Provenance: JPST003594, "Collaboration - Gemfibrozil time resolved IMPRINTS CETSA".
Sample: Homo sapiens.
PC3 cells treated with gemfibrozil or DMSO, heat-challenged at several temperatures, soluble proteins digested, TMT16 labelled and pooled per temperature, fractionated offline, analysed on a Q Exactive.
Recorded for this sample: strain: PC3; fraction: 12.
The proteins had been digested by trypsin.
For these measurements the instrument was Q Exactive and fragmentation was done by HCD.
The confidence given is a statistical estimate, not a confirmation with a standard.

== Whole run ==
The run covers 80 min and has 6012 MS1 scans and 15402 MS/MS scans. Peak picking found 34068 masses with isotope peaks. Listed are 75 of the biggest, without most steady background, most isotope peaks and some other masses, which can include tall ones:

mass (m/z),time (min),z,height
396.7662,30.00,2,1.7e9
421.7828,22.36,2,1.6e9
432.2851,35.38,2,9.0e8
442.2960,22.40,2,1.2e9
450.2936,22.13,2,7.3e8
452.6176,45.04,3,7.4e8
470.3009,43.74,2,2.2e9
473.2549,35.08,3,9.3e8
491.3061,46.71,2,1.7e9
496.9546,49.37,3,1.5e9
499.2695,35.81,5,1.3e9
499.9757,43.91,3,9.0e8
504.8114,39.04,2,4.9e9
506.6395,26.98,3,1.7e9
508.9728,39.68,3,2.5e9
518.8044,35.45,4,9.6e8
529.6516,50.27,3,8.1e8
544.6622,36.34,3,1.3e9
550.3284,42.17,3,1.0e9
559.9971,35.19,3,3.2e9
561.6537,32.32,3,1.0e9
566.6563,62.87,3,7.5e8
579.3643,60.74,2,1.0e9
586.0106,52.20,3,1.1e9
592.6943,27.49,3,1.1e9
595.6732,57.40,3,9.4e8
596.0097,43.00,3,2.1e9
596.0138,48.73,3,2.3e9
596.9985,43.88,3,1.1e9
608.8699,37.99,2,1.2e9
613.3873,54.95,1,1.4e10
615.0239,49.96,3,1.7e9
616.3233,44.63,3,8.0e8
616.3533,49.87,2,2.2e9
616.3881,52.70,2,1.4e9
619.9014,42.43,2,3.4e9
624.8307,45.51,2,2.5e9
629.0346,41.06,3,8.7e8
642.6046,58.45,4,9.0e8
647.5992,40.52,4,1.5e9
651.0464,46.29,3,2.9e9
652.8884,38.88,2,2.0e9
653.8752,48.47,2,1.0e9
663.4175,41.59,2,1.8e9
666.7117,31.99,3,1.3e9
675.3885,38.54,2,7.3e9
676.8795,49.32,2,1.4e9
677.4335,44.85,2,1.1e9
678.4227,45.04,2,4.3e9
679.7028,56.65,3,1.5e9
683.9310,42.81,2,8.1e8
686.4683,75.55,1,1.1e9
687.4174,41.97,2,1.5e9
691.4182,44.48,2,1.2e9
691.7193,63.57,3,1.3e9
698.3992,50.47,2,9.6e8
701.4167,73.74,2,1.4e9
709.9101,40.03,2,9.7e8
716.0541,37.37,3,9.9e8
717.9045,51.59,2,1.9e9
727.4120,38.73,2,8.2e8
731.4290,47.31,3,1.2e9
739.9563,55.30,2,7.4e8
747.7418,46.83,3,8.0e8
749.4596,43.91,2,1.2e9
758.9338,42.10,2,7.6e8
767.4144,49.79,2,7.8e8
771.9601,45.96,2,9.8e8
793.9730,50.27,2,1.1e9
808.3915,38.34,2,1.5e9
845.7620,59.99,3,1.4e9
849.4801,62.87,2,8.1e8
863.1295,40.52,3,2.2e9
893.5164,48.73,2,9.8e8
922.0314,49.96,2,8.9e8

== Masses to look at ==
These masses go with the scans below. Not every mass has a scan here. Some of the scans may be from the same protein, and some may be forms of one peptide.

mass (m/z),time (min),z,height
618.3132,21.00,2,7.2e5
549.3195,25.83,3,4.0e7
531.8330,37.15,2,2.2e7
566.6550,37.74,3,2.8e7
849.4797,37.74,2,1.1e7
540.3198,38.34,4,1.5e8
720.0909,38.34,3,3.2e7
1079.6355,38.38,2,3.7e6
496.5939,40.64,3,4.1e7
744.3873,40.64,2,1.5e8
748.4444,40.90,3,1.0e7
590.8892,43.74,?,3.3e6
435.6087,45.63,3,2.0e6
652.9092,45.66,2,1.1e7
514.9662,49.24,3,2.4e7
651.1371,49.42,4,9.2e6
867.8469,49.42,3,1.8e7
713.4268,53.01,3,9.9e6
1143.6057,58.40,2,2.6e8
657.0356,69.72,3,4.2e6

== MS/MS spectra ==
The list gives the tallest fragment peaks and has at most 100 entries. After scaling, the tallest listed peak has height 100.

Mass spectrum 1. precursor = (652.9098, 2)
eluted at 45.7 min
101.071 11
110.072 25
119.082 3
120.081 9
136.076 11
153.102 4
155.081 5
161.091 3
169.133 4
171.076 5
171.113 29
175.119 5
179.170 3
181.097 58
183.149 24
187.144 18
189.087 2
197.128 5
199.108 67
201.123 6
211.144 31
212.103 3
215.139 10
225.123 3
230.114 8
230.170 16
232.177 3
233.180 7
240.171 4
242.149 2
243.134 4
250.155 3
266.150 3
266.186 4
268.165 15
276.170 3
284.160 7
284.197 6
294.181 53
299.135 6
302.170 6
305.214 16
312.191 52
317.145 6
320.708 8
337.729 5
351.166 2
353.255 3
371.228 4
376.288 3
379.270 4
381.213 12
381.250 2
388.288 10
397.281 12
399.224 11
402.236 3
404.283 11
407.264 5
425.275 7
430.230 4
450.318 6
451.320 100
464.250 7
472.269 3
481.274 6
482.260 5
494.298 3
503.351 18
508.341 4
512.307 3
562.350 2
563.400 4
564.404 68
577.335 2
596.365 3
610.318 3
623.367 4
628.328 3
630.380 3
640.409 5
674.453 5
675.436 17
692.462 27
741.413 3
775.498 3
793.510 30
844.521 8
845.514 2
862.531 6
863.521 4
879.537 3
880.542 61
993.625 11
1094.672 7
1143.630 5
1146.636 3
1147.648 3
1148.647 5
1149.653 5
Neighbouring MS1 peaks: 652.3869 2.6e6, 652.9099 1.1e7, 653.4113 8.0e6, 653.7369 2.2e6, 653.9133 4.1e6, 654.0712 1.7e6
Putative peptide: IPTISTQLK[+304.2071] 99%
From: Vinculin (VCL, P18206)
Fragment matches: y1 +K[+304.2071] 451.320, y2 +L 564.404, y3 +Q 692.462, y4 +T 793.510, y5 +S 880.542, y6 +I 993.625, y7 +T 1094.672, y8++ +P 596.365, b2 +IP 211.144, b3 +T 312.191, b4 +I 425.275, b5 +S 512.307, b7 +TQ 741.413, y3-H2O 674.453, y3-NH3 675.436, y4-H2O 775.498, y5-H2O 862.531, y5-NH3 863.521, b3-H2O 294.181, b4-H2O 407.264, b5-H2O 494.298, a2 183.149, a3 284.197, a4 397.281, internal ST-CO 161.091, internal ST-H2O 171.076, internal PT-CO 171.113, internal PT-H2O 181.097, internal TI-CO 187.144, internal ST 189.087, internal TI-H2O 197.128, internal PT 199.108, internal IS 201.123, internal TQ-H2O 212.103, internal TI 215.139, internal TQ 230.114, internal QL 242.149, internal TIS-H2O 284.160, internal STQ-H2O 299.135, internal TIS 302.170, internal STQ 317.145, internal PTIS 399.224, internal ISTQ 430.230, internal PTISTQ 628.328, Q immonium 101.071, cleaved tag 305.214

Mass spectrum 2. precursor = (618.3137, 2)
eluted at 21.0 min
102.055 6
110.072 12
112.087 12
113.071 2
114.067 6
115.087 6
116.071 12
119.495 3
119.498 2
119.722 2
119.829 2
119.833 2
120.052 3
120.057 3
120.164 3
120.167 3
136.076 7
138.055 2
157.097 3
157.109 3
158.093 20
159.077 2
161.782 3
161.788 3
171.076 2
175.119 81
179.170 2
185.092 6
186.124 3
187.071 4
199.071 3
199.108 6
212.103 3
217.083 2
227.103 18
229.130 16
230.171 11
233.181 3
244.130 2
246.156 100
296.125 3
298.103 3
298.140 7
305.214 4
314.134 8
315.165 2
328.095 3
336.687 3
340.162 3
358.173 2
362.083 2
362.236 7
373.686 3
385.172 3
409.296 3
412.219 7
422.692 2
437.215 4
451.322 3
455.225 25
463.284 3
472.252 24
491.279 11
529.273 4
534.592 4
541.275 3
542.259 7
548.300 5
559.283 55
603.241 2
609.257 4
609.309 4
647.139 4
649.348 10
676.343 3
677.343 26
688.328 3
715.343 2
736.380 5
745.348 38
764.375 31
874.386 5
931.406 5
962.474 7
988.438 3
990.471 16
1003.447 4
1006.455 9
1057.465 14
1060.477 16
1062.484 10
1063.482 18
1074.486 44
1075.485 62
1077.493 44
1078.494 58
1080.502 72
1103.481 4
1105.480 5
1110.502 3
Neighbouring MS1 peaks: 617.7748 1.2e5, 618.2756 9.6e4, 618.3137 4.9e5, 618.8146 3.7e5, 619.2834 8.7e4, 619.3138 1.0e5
Putative peptide: [+304.2071]-GEGESPQ[+0.9840]AR 99%
From: Vinculin (VCL, P18206)
Fragment matches: y1 +R 175.119, y2 +A 246.156, y4 +PQ[+0.9840] 472.252, y5 +S 559.283, y6 +E 688.328, y7 +G 745.348, y8 +E 874.386, b1 +[+304.2071]-G 362.236, b2 +E 491.279, b3 +G 548.300, b4 +E 677.343, b5 +S 764.375, b7 +PQ[+0.9840] 990.471, y1-H2O 157.109, y1-NH3 158.093, y2-NH3 229.130, y3-NH3 358.173, y4-NH3 455.225, y5-H2O 541.275, y5-NH3 542.259, a2 463.284, a4 649.348, a5 736.380, a7 962.474, precursor-H2O++ 609.309, internal SP-CO 157.097, internal EG-CO 159.077, internal SP 185.092, internal EG 187.071, internal ES-H2O 199.071, internal PQ[+0.9840]-CO 199.108, internal ES 217.083, internal PQ[+0.9840] 227.103, internal ESP-H2O 296.125, internal PQ[+0.9840]A 298.140, internal ESP 314.134, internal SPQ[+0.9840]A 385.172, E immonium 102.055, R-NH3 immonium 112.087, cleaved tag 305.214

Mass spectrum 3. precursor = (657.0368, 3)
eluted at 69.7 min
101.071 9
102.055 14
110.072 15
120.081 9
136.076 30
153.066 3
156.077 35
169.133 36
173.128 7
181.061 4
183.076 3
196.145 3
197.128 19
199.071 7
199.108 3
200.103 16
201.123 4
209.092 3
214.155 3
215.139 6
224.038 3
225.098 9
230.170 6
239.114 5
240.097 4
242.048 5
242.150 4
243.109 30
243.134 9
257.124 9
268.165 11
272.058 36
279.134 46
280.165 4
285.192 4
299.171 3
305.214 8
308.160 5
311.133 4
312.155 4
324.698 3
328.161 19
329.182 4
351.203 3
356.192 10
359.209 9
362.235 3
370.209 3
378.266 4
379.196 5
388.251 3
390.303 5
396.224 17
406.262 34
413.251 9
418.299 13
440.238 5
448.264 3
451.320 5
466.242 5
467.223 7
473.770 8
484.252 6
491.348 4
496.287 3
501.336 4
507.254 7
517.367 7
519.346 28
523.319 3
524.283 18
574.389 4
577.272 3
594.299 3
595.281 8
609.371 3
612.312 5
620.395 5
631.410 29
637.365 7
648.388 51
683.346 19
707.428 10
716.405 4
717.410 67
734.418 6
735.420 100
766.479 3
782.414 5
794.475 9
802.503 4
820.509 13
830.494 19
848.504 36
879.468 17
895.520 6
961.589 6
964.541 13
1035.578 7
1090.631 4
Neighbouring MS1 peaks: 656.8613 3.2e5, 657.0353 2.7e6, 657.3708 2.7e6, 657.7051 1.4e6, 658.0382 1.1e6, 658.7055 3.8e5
Putative peptide: [+304.2071]-TIESILEPVAQQISH 99%
From: Vinculin (VCL, P18206)
Fragment matches: y1 +H 156.077, y2 +S 243.109, y3 +I 356.192, y4 +Q 484.252, y5 +Q 612.312, y6 +A 683.346, y7 +V 782.414, y8 +P 879.468, y8++ 440.238, b1 +[+304.2071]-T 406.262, b2 +I 519.346, b3 +E 648.388, b4 +S 735.420, b5 +I 848.504, b6 +L 961.589, b7 +E 1090.631, y2-H2O 225.098, y4-H2O 466.242, y4-NH3 467.223, y5-H2O 594.299, y5-NH3 595.281, b2-H2O 501.336, b4-H2O 717.410, b5-H2O 830.494, a1 378.266, a2 491.348, a3 620.395, a4 707.428, a5 820.509, internal PV-CO 169.133, internal SI-CO 173.128, internal PV 197.128, internal AQ 200.103, internal SI 201.123, internal QI-CO 214.155, internal IE-CO 215.139, internal QI 242.150, internal IE 243.134, internal QQ 257.124, internal PVA 268.165, internal VAQ 299.171, internal AQQ 328.161, internal QIS 329.182, internal QQI 370.209, internal PVAQ 396.224, internal PVAQQ 524.283, internal PVAQQI 637.365, Q immonium 101.071, E immonium 102.055, H immonium 110.072, cleaved tag 305.214

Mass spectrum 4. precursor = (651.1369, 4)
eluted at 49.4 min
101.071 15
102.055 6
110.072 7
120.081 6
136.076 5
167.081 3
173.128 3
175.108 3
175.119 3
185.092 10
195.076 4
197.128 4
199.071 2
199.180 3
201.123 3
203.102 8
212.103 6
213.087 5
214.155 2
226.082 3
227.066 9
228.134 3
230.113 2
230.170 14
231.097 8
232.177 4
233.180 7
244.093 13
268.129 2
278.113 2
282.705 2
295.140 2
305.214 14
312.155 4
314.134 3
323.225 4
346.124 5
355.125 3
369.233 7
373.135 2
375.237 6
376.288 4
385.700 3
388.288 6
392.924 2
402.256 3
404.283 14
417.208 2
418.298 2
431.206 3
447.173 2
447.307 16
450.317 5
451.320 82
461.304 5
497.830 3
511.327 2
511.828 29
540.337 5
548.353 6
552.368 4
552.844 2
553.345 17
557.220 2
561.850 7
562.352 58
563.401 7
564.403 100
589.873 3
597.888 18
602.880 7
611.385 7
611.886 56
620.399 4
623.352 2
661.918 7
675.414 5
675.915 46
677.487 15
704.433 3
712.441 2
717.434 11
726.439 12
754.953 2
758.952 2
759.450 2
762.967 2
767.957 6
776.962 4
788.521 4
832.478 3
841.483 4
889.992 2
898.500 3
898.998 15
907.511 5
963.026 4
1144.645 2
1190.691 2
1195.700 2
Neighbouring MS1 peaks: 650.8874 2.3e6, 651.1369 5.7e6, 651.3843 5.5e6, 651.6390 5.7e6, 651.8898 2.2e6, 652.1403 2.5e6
Putative peptide: [+304.2071]-VGK[+304.2071]ETVQTTEDQILK[+304.2071] 99%
From: Vinculin (VCL, P18206)
Fragment matches: y1 +K[+304.2071] 451.320, y2 +L 564.403, y2++ 282.705, y3 +I 677.487, b1 +[+304.2071]-V 404.283, b2 +G 461.304, b3++ +K[+304.2071] 447.307, b4++ +E 511.828, b5++ +T 562.352, b6++ +V 611.886, b7++ +Q 675.915, b8++ +T 726.439, b9++ +T 776.962, b10++ +E 841.483, b11++ +D 898.998, b12++ +Q 963.026, y4-NH3 788.521, b5-H2O++ 553.345, b6-H2O++ 602.880, b8-H2O++ 717.434, b9-H2O++ 767.957, b10-H2O++ 832.478, b11-H2O++ 889.992, a1 376.288, internal TV-CO 173.128, internal TT-CO 175.108, internal TT-H2O 185.092, internal TV 201.123, internal TT 203.102, internal QT-H2O 212.103, internal ET-H2O 213.087, internal VQ 228.134, internal QT 230.113, internal ET 231.097, internal DQ 244.093, internal TED 346.124, internal EDQ-H2O 355.125, internal EDQ 373.135, internal TTED 447.173, Q immonium 101.071, E immonium 102.055, cleaved tag 305.214

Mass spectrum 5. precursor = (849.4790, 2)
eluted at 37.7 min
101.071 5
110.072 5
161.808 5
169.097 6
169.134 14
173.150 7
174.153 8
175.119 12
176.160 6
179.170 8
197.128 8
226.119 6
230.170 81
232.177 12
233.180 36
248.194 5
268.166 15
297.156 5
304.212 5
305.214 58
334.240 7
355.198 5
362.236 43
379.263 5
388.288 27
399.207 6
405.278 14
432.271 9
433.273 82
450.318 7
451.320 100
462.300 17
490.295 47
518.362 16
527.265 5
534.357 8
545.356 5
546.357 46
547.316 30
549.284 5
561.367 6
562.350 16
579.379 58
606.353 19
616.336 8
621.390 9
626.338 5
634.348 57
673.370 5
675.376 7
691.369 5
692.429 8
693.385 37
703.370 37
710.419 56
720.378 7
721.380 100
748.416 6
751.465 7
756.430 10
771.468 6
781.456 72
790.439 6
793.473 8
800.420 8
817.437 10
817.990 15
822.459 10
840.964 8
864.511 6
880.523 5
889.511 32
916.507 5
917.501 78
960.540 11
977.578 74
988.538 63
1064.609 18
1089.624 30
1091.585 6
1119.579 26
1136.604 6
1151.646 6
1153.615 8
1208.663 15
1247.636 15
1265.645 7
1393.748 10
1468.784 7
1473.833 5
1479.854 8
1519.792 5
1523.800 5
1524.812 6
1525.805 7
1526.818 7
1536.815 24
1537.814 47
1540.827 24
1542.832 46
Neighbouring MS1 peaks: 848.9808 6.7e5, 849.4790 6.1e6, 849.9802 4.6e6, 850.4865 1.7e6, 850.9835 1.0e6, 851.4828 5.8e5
Putative peptide: [+304.2071]-GQGSSPVAMQK[+304.2071] 99%
From: Vinculin (VCL, P18206)
Fragment matches: y1 +K[+304.2071] 451.320, y2 +Q 579.379, y3 +M 710.419, y4 +A 781.456, y5 +V 880.523, y6 +P 977.578, y7 +S 1064.609, y8 +S 1151.646, y9 +G 1208.663, b1 +[+304.2071]-G 362.236, b2 +Q 490.295, b3 +G 547.316, b4 +S 634.348, b5 +S 721.380, b7 +PV 917.501, b8 +A 988.538, b9 +M 1119.579, b10 +Q 1247.636, y2-H2O 561.367, y2-NH3 562.350, b4-H2O 616.336, b5-H2O 703.370, b6-H2O 800.420, a1 334.240, a2 462.300, a4 606.353, a5 693.385, a7 889.511, a8 960.540, a9 1091.585, precursor-NH3++ 840.964, internal PV-CO 169.134, internal PV 197.128, internal PVA 268.166, internal SPVA 355.198, internal PVAM 399.207, internal PVAMQ 527.265, Q immonium 101.071, cleaved tag 305.214

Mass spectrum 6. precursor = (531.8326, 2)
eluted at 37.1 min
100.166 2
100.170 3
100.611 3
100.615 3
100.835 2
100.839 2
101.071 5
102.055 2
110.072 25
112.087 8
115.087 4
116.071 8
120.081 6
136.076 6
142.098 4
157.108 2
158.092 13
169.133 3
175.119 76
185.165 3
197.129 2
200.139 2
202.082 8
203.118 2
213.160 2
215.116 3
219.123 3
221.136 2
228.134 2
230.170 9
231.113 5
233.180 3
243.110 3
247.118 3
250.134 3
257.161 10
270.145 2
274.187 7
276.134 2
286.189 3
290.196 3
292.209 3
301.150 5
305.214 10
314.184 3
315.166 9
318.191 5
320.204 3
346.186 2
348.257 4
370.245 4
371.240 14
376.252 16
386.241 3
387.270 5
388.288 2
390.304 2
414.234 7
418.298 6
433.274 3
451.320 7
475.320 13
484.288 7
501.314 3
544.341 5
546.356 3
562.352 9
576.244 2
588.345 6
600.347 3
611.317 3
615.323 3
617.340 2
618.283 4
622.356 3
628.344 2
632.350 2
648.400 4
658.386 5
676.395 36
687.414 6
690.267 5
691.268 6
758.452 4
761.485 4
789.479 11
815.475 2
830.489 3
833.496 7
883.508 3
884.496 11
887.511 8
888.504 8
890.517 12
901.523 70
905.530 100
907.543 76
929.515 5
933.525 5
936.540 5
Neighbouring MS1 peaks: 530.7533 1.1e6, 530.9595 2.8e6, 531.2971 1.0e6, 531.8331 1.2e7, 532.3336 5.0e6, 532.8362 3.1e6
Putative peptide: [+304.2071]-AVSNLVR 99%
From: Vinculin (VCL, P18206)
Fragment matches: y1 +R 175.119, y2 +V 274.187, y3 +L 387.270, y4 +N 501.314, y5 +S 588.345, y6 +V 687.414, b1 +[+304.2071]-A 376.252, b2 +V 475.320, b3 +S 562.352, b4 +N 676.395, b5 +L 789.479, y1-H2O 157.108, y1-NH3 158.092, y2-NH3 257.161, y3-NH3 370.245, y4-NH3 484.288, b3-H2O 544.341, b4-H2O 658.386, a1 348.257, a4 648.400, a5 761.485, internal VSN 301.150, internal SNL 315.166, internal VSNL 414.234, R-NH3 immonium 112.087, cleaved tag 305.214

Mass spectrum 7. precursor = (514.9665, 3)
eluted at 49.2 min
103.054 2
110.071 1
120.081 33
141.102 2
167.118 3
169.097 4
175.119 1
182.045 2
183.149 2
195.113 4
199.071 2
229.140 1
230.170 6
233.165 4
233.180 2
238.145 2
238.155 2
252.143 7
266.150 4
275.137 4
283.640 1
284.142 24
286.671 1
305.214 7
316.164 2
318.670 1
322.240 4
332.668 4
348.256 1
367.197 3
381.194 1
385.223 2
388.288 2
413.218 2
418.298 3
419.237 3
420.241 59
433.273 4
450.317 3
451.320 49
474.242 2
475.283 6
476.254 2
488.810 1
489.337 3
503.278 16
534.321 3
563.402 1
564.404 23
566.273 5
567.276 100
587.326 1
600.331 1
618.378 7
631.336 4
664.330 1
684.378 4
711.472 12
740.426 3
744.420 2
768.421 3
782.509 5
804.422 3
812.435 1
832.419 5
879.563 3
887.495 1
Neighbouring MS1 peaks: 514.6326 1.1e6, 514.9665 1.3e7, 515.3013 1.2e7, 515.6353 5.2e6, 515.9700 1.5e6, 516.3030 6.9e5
Putative peptide: [+304.2071]-DM[+15.9949]PPAFIK[+304.2071] 99%
From: Vinculin (VCL, P18206)
Fragment matches: y1 +K[+304.2071] 451.320, y2 +I 564.404, y3 +F 711.472, y4 +A 782.509, y5 +P 879.563, y6++ +P 488.810, b1 +[+304.2071]-D 420.241, b2 +M[+15.9949] 567.276, b3 +P 664.330, b5 +PA 832.419, b2-CH4SO 503.278, b3-CH4SO 600.331, b5-CH4SO 768.421, a5 804.422, internal PA-CO 141.102, internal PP-CO 167.118, internal PA 169.097, internal PP 195.113, internal PPA 266.150, internal PAF 316.164, internal PPAF 413.218, F immonium 120.081, cleaved tag 305.214

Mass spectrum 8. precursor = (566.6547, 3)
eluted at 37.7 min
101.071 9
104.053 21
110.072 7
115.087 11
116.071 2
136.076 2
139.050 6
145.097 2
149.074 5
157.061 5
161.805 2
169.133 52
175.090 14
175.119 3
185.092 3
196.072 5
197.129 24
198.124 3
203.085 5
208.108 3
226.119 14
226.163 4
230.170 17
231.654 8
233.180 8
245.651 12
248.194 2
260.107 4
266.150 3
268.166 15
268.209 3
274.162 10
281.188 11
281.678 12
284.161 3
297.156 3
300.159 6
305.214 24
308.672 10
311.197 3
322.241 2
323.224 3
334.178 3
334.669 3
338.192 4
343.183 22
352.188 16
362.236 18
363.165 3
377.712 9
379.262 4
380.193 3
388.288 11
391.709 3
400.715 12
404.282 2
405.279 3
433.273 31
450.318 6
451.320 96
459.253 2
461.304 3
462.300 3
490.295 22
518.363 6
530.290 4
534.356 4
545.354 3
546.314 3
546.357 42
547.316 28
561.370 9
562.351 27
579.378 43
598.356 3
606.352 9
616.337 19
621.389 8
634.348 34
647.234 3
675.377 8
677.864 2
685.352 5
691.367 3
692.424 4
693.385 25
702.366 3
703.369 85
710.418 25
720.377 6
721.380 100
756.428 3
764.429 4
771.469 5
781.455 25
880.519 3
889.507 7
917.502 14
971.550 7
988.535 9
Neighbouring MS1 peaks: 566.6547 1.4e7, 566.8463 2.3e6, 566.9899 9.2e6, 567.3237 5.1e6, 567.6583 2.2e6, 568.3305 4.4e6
Same neutral mass as scan 5, in a different charge state and at about the same time. The peaks in common include scan 5's b5, b7, b8, y1, y2, y3, y4 and y5.
Putative peptide: [+304.2071]-GQGSSPVAMQK[+304.2071] 99%
From: Vinculin (VCL, P18206)
Fragment matches: y1 +K[+304.2071] 451.320, y1++ 226.163, y2 +Q 579.378, y3 +M 710.418, y4 +A 781.455, y5 +V 880.519, b1 +[+304.2071]-G 362.236, b2 +Q 490.295, b3 +G 547.316, b4 +S 634.348, b5 +S 721.380, b7 +PV 917.502, b8 +A 988.535, y2-H2O 561.370, y2-NH3 562.351, y2-NH3++ 281.678, y4-NH3 764.429, b3-NH3 530.290, b4-H2O 616.337, b5-H2O 703.369, a2 462.300, a4 606.352, a5 693.385, a7 889.507, internal PV-CO 169.133, internal AM-CO 175.090, internal SP 185.092, internal PV 197.129, internal AM 203.085, internal MQ 260.107, internal SPV-H2O 266.150, internal PVA 268.166, internal SPV 284.161, Q immonium 101.071, M immonium 104.053, cleaved tag 305.214

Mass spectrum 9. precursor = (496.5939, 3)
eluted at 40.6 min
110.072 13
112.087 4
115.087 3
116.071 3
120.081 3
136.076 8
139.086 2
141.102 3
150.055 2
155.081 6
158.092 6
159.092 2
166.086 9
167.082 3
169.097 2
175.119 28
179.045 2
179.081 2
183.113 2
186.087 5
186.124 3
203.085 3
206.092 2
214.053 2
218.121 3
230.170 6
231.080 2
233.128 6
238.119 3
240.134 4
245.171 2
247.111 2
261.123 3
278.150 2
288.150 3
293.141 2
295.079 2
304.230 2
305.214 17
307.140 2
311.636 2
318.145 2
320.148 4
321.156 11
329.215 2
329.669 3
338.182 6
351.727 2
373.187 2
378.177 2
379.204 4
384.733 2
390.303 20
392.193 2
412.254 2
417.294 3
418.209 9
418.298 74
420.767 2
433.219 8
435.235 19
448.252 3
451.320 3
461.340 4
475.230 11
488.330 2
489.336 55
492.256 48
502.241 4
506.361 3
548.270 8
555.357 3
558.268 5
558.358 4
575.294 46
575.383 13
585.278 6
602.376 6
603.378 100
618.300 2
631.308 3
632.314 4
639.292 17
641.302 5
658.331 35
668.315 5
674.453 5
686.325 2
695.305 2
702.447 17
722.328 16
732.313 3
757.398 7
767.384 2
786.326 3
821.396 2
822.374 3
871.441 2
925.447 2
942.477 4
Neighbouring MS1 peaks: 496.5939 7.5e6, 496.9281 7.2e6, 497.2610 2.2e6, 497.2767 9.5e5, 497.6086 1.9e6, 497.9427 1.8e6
Putative peptide: [+304.2071]-LANVM[+15.9949]M[+15.9949]GPYR 99%
From: Vinculin (VCL, P18206)
Fragment matches: y1 +R 175.119, y2 +Y 338.182, y3 +P 435.235, y3++ 218.121, y4 +G 492.256, y5 +M[+15.9949] 639.292, y5++ 320.148, y6 +M[+15.9949] 786.326, b1 +[+304.2071]-L 418.298, b2 +A 489.336, b3 +N 603.378, b4 +V 702.447, y1-NH3 158.092, y2-NH3 321.156, y3-NH3 418.209, y4-NH3 475.230, y4-NH3++ 238.119, y5-CH4SO 575.294, y5-CH4SO++ 288.150, y5-NH3++ 311.636, y6-CH4SO 722.328, y7-CH4SO 821.396, a1 390.303, a2 461.340, a3 575.383, a4 674.453, internal GP 155.081, internal AN 186.087, internal PY-CO 233.128, internal VM[+15.9949] 247.111, internal PY 261.123, internal M[+15.9949]M[+15.9949] 295.079, internal GPY 318.145, R-NH3 immonium 112.087, Y immonium 136.076, cleaved tag 305.214

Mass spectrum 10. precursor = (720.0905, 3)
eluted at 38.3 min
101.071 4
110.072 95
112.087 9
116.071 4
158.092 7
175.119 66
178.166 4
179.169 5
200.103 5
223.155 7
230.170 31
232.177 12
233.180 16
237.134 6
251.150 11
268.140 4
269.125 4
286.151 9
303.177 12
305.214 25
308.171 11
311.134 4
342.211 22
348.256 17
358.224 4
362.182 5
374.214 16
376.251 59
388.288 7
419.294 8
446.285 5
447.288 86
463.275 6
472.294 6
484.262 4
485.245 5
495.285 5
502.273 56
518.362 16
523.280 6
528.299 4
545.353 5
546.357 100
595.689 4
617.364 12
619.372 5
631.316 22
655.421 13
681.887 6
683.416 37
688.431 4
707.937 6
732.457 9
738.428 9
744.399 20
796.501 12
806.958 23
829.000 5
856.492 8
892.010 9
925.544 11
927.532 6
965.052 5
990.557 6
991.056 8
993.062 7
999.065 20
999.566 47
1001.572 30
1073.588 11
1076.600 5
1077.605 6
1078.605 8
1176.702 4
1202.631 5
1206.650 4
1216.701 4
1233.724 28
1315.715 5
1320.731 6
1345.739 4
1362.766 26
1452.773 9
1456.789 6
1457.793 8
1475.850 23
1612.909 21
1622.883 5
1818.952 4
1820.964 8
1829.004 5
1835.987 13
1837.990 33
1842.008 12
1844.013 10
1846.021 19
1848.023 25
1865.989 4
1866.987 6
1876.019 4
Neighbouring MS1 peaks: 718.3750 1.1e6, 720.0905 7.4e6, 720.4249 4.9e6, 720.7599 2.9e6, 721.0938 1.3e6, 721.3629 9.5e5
Putative peptide: [+304.2071]-AAVHLEGK[+304.2071]IEQAQR 99%
From: Vinculin (VCL, P18206)
Fragment matches: y1 +R 175.119, y2 +Q 303.177, y3 +A 374.214, y4 +Q 502.273, y5 +E 631.316, y6 +I 744.399, y7 +K[+304.2071] 1176.702, y8 +G 1233.724, y8++ 617.364, y9 +E 1362.766, y9++ 681.887, y10 +L 1475.850, y10++ 738.428, y11 +H 1612.909, y11++ 806.958, y12++ +V 856.492, y13++ +A 892.010, b1 +[+304.2071]-A 376.251, b2 +A 447.288, b3 +V 546.357, b4 +H 683.416, b4++ 342.211, b5 +L 796.501, b6 +E 925.544, b6++ 463.275, b8++ +GK[+304.2071] 707.937, b10++ +IE 829.000, y1-NH3 158.092, y2-NH3 286.151, y4-H2O 484.262, y4-NH3 485.245, y8-NH3 1216.701, y9-NH3 1345.739, a1 348.256, a2 419.294, a3 518.362, a4 655.421, internal QA 200.103, internal HL-CO 223.155, internal VH 237.134, internal HL 251.150, internal AVH 308.171, internal EGK[+304.2071] 619.372, internal LEGK[+304.2071] 732.457, Q immonium 101.071, H immonium 110.072, R-NH3 immonium 112.087, cleaved tag 305.214

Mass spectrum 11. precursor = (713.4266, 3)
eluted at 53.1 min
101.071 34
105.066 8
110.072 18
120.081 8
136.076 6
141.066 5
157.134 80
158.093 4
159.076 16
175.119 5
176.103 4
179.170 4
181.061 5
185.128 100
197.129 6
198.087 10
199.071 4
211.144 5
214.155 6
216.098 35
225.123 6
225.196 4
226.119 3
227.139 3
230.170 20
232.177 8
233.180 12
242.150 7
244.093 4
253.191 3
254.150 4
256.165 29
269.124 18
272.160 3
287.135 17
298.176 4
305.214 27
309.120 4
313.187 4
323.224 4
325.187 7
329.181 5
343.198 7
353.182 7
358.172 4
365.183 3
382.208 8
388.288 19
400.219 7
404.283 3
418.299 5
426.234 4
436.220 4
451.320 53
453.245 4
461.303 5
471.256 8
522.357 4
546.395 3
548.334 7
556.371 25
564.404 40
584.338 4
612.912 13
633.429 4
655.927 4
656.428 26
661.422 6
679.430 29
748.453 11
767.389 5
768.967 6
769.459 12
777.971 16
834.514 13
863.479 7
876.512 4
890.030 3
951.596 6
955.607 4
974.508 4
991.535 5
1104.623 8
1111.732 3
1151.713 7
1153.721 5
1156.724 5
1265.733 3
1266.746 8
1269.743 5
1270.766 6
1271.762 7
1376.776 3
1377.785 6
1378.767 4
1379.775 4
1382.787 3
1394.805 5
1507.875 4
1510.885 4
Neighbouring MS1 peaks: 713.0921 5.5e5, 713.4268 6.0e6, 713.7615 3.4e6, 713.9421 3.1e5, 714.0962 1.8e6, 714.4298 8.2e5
Putative peptide: ALASQLQDSLK[+304.2071]DLK[+304.2071] 99%
From: Vinculin (VCL, P18206)
Fragment matches: y1 +K[+304.2071] 451.320, y2 +L 564.404, y3 +D 679.430, y4 +K[+304.2071] 1111.732, y4++ 556.371, y5++ +L 612.912, y6++ +S 656.428, y8++ +QD 777.971, y9++ +L 834.514, b2 +AL 185.128, b3 +A 256.165, b4 +S 343.198, b5 +Q 471.256, b6 +L 584.338, y2-H2O 546.395, y3-H2O 661.422, y8-H2O++ 768.967, y8-NH3++ 769.459, y10-NH3++ 890.030, b4-H2O 325.187, b5-H2O 453.245, a2 157.134, internal AS-H2O 141.066, internal AS 159.076, internal SQ-H2O 198.087, internal QL-CO 214.155, internal SQ 216.098, internal QL 242.150, internal QD 244.093, internal LAS-H2O 254.150, internal ASQ-H2O 269.124, internal LAS 272.160, internal ASQ 287.135, internal SQL 329.181, internal LASQ 400.219, internal K[+304.2071]D 548.334, internal SLK[+304.2071] 633.429, internal DSLK[+304.2071] 748.453, Q immonium 101.071, cleaved tag 305.214

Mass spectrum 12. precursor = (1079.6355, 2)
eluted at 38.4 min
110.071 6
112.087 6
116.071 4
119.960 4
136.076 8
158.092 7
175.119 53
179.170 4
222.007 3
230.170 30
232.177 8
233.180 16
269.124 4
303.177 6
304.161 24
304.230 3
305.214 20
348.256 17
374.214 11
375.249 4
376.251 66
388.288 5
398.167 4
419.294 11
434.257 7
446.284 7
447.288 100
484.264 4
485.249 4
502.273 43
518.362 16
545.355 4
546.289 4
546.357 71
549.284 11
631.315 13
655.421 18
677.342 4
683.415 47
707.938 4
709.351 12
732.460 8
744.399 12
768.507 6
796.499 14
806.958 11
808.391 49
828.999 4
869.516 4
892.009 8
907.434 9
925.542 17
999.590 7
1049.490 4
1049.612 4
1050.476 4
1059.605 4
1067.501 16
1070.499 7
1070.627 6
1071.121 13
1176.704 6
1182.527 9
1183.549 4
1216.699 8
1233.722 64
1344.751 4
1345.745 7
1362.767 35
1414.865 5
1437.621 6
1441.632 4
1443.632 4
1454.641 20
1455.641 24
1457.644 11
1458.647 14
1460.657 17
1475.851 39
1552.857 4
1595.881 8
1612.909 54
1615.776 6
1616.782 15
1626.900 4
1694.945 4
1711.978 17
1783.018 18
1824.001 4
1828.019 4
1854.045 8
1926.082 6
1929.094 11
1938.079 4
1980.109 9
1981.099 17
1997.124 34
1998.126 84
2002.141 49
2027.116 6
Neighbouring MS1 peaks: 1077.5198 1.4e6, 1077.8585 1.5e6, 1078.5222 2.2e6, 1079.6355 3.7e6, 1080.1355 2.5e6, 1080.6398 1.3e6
The same neutral mass as scan 10, at another charge and at about the same time. Recurring here: scan 10's y6, y7, y8, y9, y10, y11, y11++ and y13++.
Putative peptide: [+304.2071]-AAVHLEGK[+304.2071]IEQAQR 99%
From: Vinculin (VCL, P18206)
Fragment matches: y1 +R 175.119, y2 +Q 303.177, y3 +A 374.214, y4 +Q 502.273, y5 +E 631.315, y6 +I 744.399, y7 +K[+304.2071] 1176.704, y8 +G 1233.722, y9 +E 1362.767, y10 +L 1475.851, y11 +H 1612.909, y11++ 806.958, y12 +V 1711.978, y13 +A 1783.018, y13++ 892.009, b1 +[+304.2071]-A 376.251, b2 +A 447.288, b3 +V 546.357, b4 +H 683.415, b5 +L 796.499, b6 +E 925.542, b8 +GK[+304.2071] 1414.865, b8++ 707.938, b10++ +IE 828.999, y1-NH3 158.092, y4-H2O 484.264, y4-NH3 485.249, y8-NH3 1216.699, y9-H2O 1344.751, y9-NH3 1345.745, y11-NH3 1595.881, y12-NH3 1694.945, a1 348.256, a2 419.294, a3 518.362, a4 655.421, a5 768.507, precursor-H2O++ 1070.627, precursor-NH3++ 1071.121, internal LEGK[+304.2071] 732.460, H immonium 110.071, R-NH3 immonium 112.087, cleaved tag 305.214

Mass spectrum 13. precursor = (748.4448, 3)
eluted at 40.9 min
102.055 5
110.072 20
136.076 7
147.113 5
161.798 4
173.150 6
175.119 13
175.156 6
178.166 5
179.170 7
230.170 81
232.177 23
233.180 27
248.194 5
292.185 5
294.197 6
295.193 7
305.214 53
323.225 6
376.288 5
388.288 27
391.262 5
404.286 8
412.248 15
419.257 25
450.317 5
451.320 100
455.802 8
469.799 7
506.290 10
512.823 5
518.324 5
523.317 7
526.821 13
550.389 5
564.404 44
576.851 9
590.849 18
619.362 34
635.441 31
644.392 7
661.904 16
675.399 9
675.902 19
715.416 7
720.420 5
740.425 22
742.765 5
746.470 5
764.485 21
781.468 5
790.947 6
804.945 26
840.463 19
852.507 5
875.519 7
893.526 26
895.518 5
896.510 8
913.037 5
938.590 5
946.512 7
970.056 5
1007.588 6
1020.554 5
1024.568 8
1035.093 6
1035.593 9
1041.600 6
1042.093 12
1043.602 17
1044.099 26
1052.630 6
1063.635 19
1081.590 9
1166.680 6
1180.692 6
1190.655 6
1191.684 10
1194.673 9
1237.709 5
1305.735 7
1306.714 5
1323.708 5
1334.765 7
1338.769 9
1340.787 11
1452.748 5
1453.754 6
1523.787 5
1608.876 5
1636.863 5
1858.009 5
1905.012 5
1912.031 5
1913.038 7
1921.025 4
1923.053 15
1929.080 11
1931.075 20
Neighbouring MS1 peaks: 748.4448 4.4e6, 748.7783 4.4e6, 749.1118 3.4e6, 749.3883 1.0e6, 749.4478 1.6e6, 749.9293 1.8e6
Putative peptide: [+304.2071]-NSK[+304.2071]NQGIEEALK[+304.2071] 99%
From: Vinculin (VCL, P18206)
Fragment matches: y1 +K[+304.2071] 451.320, y2 +L 564.404, y3 +A 635.441, y4 +E 764.485, y5 +E 893.526, y7 +GI 1063.635, y8 +Q 1191.684, y9 +N 1305.735, y11++ +SK[+304.2071] 913.037, b1 +[+304.2071]-N 419.257, b2 +S 506.290, b3 +K[+304.2071] 938.590, b3++ 469.799, b4 +N 1052.630, b4++ 526.821, b5 +Q 1180.692, b5++ 590.849, b6 +G 1237.709, b6++ 619.362, b7++ +I 675.902, b8++ +E 740.425, b9 +E 1608.876, b9++ 804.945, b10++ +A 840.463, y4-H2O 746.470, y5-H2O 875.519, y7-H2O++ 523.317, a1 391.262, precursor-NH3+++ 742.765, E immonium 102.055, cleaved tag 305.214

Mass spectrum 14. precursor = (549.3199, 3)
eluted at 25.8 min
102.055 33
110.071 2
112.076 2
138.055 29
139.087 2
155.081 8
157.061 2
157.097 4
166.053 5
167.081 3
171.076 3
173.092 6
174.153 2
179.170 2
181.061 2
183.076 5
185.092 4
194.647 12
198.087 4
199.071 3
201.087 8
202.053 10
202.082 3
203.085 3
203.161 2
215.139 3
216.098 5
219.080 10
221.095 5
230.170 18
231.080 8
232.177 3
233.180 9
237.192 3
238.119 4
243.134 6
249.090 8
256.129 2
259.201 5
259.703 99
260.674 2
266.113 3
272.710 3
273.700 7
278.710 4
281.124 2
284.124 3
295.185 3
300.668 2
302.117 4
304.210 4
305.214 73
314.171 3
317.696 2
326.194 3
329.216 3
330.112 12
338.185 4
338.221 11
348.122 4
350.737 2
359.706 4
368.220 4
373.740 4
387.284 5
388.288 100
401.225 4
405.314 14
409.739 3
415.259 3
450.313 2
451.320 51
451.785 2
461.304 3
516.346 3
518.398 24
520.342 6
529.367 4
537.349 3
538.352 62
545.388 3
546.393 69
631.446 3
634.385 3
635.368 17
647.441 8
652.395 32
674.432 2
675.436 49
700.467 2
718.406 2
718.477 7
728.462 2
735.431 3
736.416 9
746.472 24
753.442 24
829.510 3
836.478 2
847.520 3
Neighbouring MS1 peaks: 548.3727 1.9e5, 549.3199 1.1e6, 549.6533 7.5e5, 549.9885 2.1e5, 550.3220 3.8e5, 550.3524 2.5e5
Putative peptide: K[+304.2071]LEAM[+15.9949]TNSK[+304.2071] 80% or [+304.2071]-KLEAM[+15.9949]TNSK[+304.2071] 10%
The peaks do not settle the modification site.
From: Vinculin (VCL, P18206)
Fragment matches for the first candidate: y1 +K[+304.2071] 451.320, y2 +S 538.352, y3 +N 652.395, y4 +T 753.442, b2 +K[+304.2071]L 546.393, b2++ 273.700, b3 +E 675.436, b3++ 338.221, b4 +A 746.472, b4++ 373.740, y2-H2O 520.342, y2-H2O++ 260.674, y3-H2O 634.385, y3-NH3 635.368, y3-H2O++ 317.696, y4-H2O 735.431, y4-NH3 736.416, y4-H2O++ 368.220, y5-CH4SO 836.478, b2-NH3 529.367, b3-H2O++ 329.216, b4-H2O 728.462, b5-CH4SO 829.510, a1 405.314, a2 518.398, a3 647.441, a4 718.477, internal EA-CO 173.092, internal EA-H2O 183.076, internal TN-H2O 198.087, internal EA 201.087, internal NS 202.082, internal LE-CO 215.139, internal TN 216.098, internal AM[+15.9949] 219.080, internal M[+15.9949]T-CO 221.095, internal M[+15.9949]T-H2O 231.080, internal LE 243.134, internal M[+15.9949]T 249.090, internal LEA 314.171, internal EAM[+15.9949]-H2O 330.112, internal EAM[+15.9949] 348.122, E immonium 102.055, cleaved tag 305.214

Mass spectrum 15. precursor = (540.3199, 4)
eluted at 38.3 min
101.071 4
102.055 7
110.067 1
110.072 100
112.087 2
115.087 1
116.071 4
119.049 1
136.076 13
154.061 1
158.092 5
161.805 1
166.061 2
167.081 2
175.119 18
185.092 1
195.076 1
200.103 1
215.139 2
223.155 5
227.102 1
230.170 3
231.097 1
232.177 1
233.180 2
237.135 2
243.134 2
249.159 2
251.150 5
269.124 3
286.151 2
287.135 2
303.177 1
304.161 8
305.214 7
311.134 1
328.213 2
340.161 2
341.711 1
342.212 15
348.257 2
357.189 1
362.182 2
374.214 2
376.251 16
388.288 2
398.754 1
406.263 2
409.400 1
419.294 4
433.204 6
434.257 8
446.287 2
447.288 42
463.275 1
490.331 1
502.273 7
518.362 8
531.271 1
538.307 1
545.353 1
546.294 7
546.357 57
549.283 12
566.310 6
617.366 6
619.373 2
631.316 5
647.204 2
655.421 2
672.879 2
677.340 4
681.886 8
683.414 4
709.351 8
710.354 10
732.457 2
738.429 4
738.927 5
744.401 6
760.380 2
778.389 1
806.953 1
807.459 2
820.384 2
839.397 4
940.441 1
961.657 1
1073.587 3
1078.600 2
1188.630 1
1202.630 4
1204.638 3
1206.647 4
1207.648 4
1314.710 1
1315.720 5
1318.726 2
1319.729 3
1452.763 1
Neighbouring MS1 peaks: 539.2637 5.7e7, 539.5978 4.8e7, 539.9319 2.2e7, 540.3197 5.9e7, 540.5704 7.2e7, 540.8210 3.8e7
The same neutral mass as scan 10, in a different charge state and at about the same time. The peaks in common include that scan's y3, y4, y5, y6, y8++, y9++, y10++ and y11++.
Putative peptide: [+304.2071]-AAVHLEGK[+304.2071]IEQAQR 99%
From: Vinculin (VCL, P18206)
Fragment matches: y1 +R 175.119, y2 +Q 303.177, y3 +A 374.214, y4 +Q 502.273, y5 +E 631.316, y6 +I 744.401, y8++ +GK[+304.2071] 617.366, y9++ +E 681.886, y10++ +L 738.429, y11++ +H 806.953, y11+++ 538.307, b1 +[+304.2071]-A 376.251, b2 +A 447.288, b3 +V 546.357, b4 +H 683.414, b4++ 342.212, b5++ +L 398.754, b6++ +E 463.275, b12+++ 619.373, y1-NH3 158.092, y2-NH3 286.151, y3-NH3 357.189, y9-H2O++ 672.879, a1 348.257, a2 419.294, a3 518.362, a4 655.421, internal QA 200.103, internal LE-CO 215.139, internal HL-CO 223.155, internal VH 237.135, internal LE 243.134, internal HL 251.150, internal GK[+304.2071] 490.331, internal LEGK[+304.2071] 732.457, Q immonium 101.071, E immonium 102.055, H immonium 110.072, R-NH3 immonium 112.087, cleaved tag 305.214, y10++ iso1 738.927, y11++ iso1 807.459
Another precursor seems to contribute: [+304.2071]-EDQTEYLEER (3+), giving y2 304.161, y3 433.204, b2 549.283, b3 677.340, y5 709.351, b4 778.389

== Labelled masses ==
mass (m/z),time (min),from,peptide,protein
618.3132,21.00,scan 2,[+304.2071]-GEGESPQ[+0.9840]AR,VCL
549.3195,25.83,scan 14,K[+304.2071]LEAM[+15.9949]TNSK[+304.2071] (site uncertain),VCL
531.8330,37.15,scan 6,[+304.2071]-AVSNLVR,VCL
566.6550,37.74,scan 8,[+304.2071]-GQGSSPVAMQK[+304.2071],VCL
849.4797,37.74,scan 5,[+304.2071]-GQGSSPVAMQK[+304.2071],VCL
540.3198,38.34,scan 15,[+304.2071]-AAVHLEGK[+304.2071]IEQAQR,VCL
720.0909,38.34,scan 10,[+304.2071]-AAVHLEGK[+304.2071]IEQAQR,VCL
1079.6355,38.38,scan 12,[+304.2071]-AAVHLEGK[+304.2071]IEQAQR,VCL
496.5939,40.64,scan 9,[+304.2071]-LANVM[+15.9949]M[+15.9949]GPYR,VCL
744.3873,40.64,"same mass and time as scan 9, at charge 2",[+304.2071]-LANVM[+15.9949]M[+15.9949]GPYR,VCL
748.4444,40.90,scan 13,[+304.2071]-NSK[+304.2071]NQGIEEALK[+304.2071],VCL
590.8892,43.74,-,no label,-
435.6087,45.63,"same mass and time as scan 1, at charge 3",IPTISTQLK[+304.2071],VCL
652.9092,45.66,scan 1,IPTISTQLK[+304.2071],VCL
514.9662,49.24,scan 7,[+304.2071]-DM[+15.9949]PPAFIK[+304.2071],VCL
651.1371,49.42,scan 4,[+304.2071]-VGK[+304.2071]ETVQTTEDQILK[+304.2071],VCL
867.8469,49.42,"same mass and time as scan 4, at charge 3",[+304.2071]-VGK[+304.2071]ETVQTTEDQILK[+304.2071],VCL
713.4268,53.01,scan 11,ALASQLQDSLK[+304.2071]DLK[+304.2071],VCL
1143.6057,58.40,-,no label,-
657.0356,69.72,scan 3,[+304.2071]-TIESILEPVAQQISH,VCL

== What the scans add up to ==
- Scans 1, 2, 3, 4, 5, 6, 7, 8, 9, 10, 11, 12, 13, 14 and 15: 12 peptides of Vinculin (VCL, P18206). These scans cover residues 8-22, 50-71, 73-80, 217-228, 342-352, 373-381, 489-502, 529-538, 562-584 and 1056-1064 of its 1134 residues.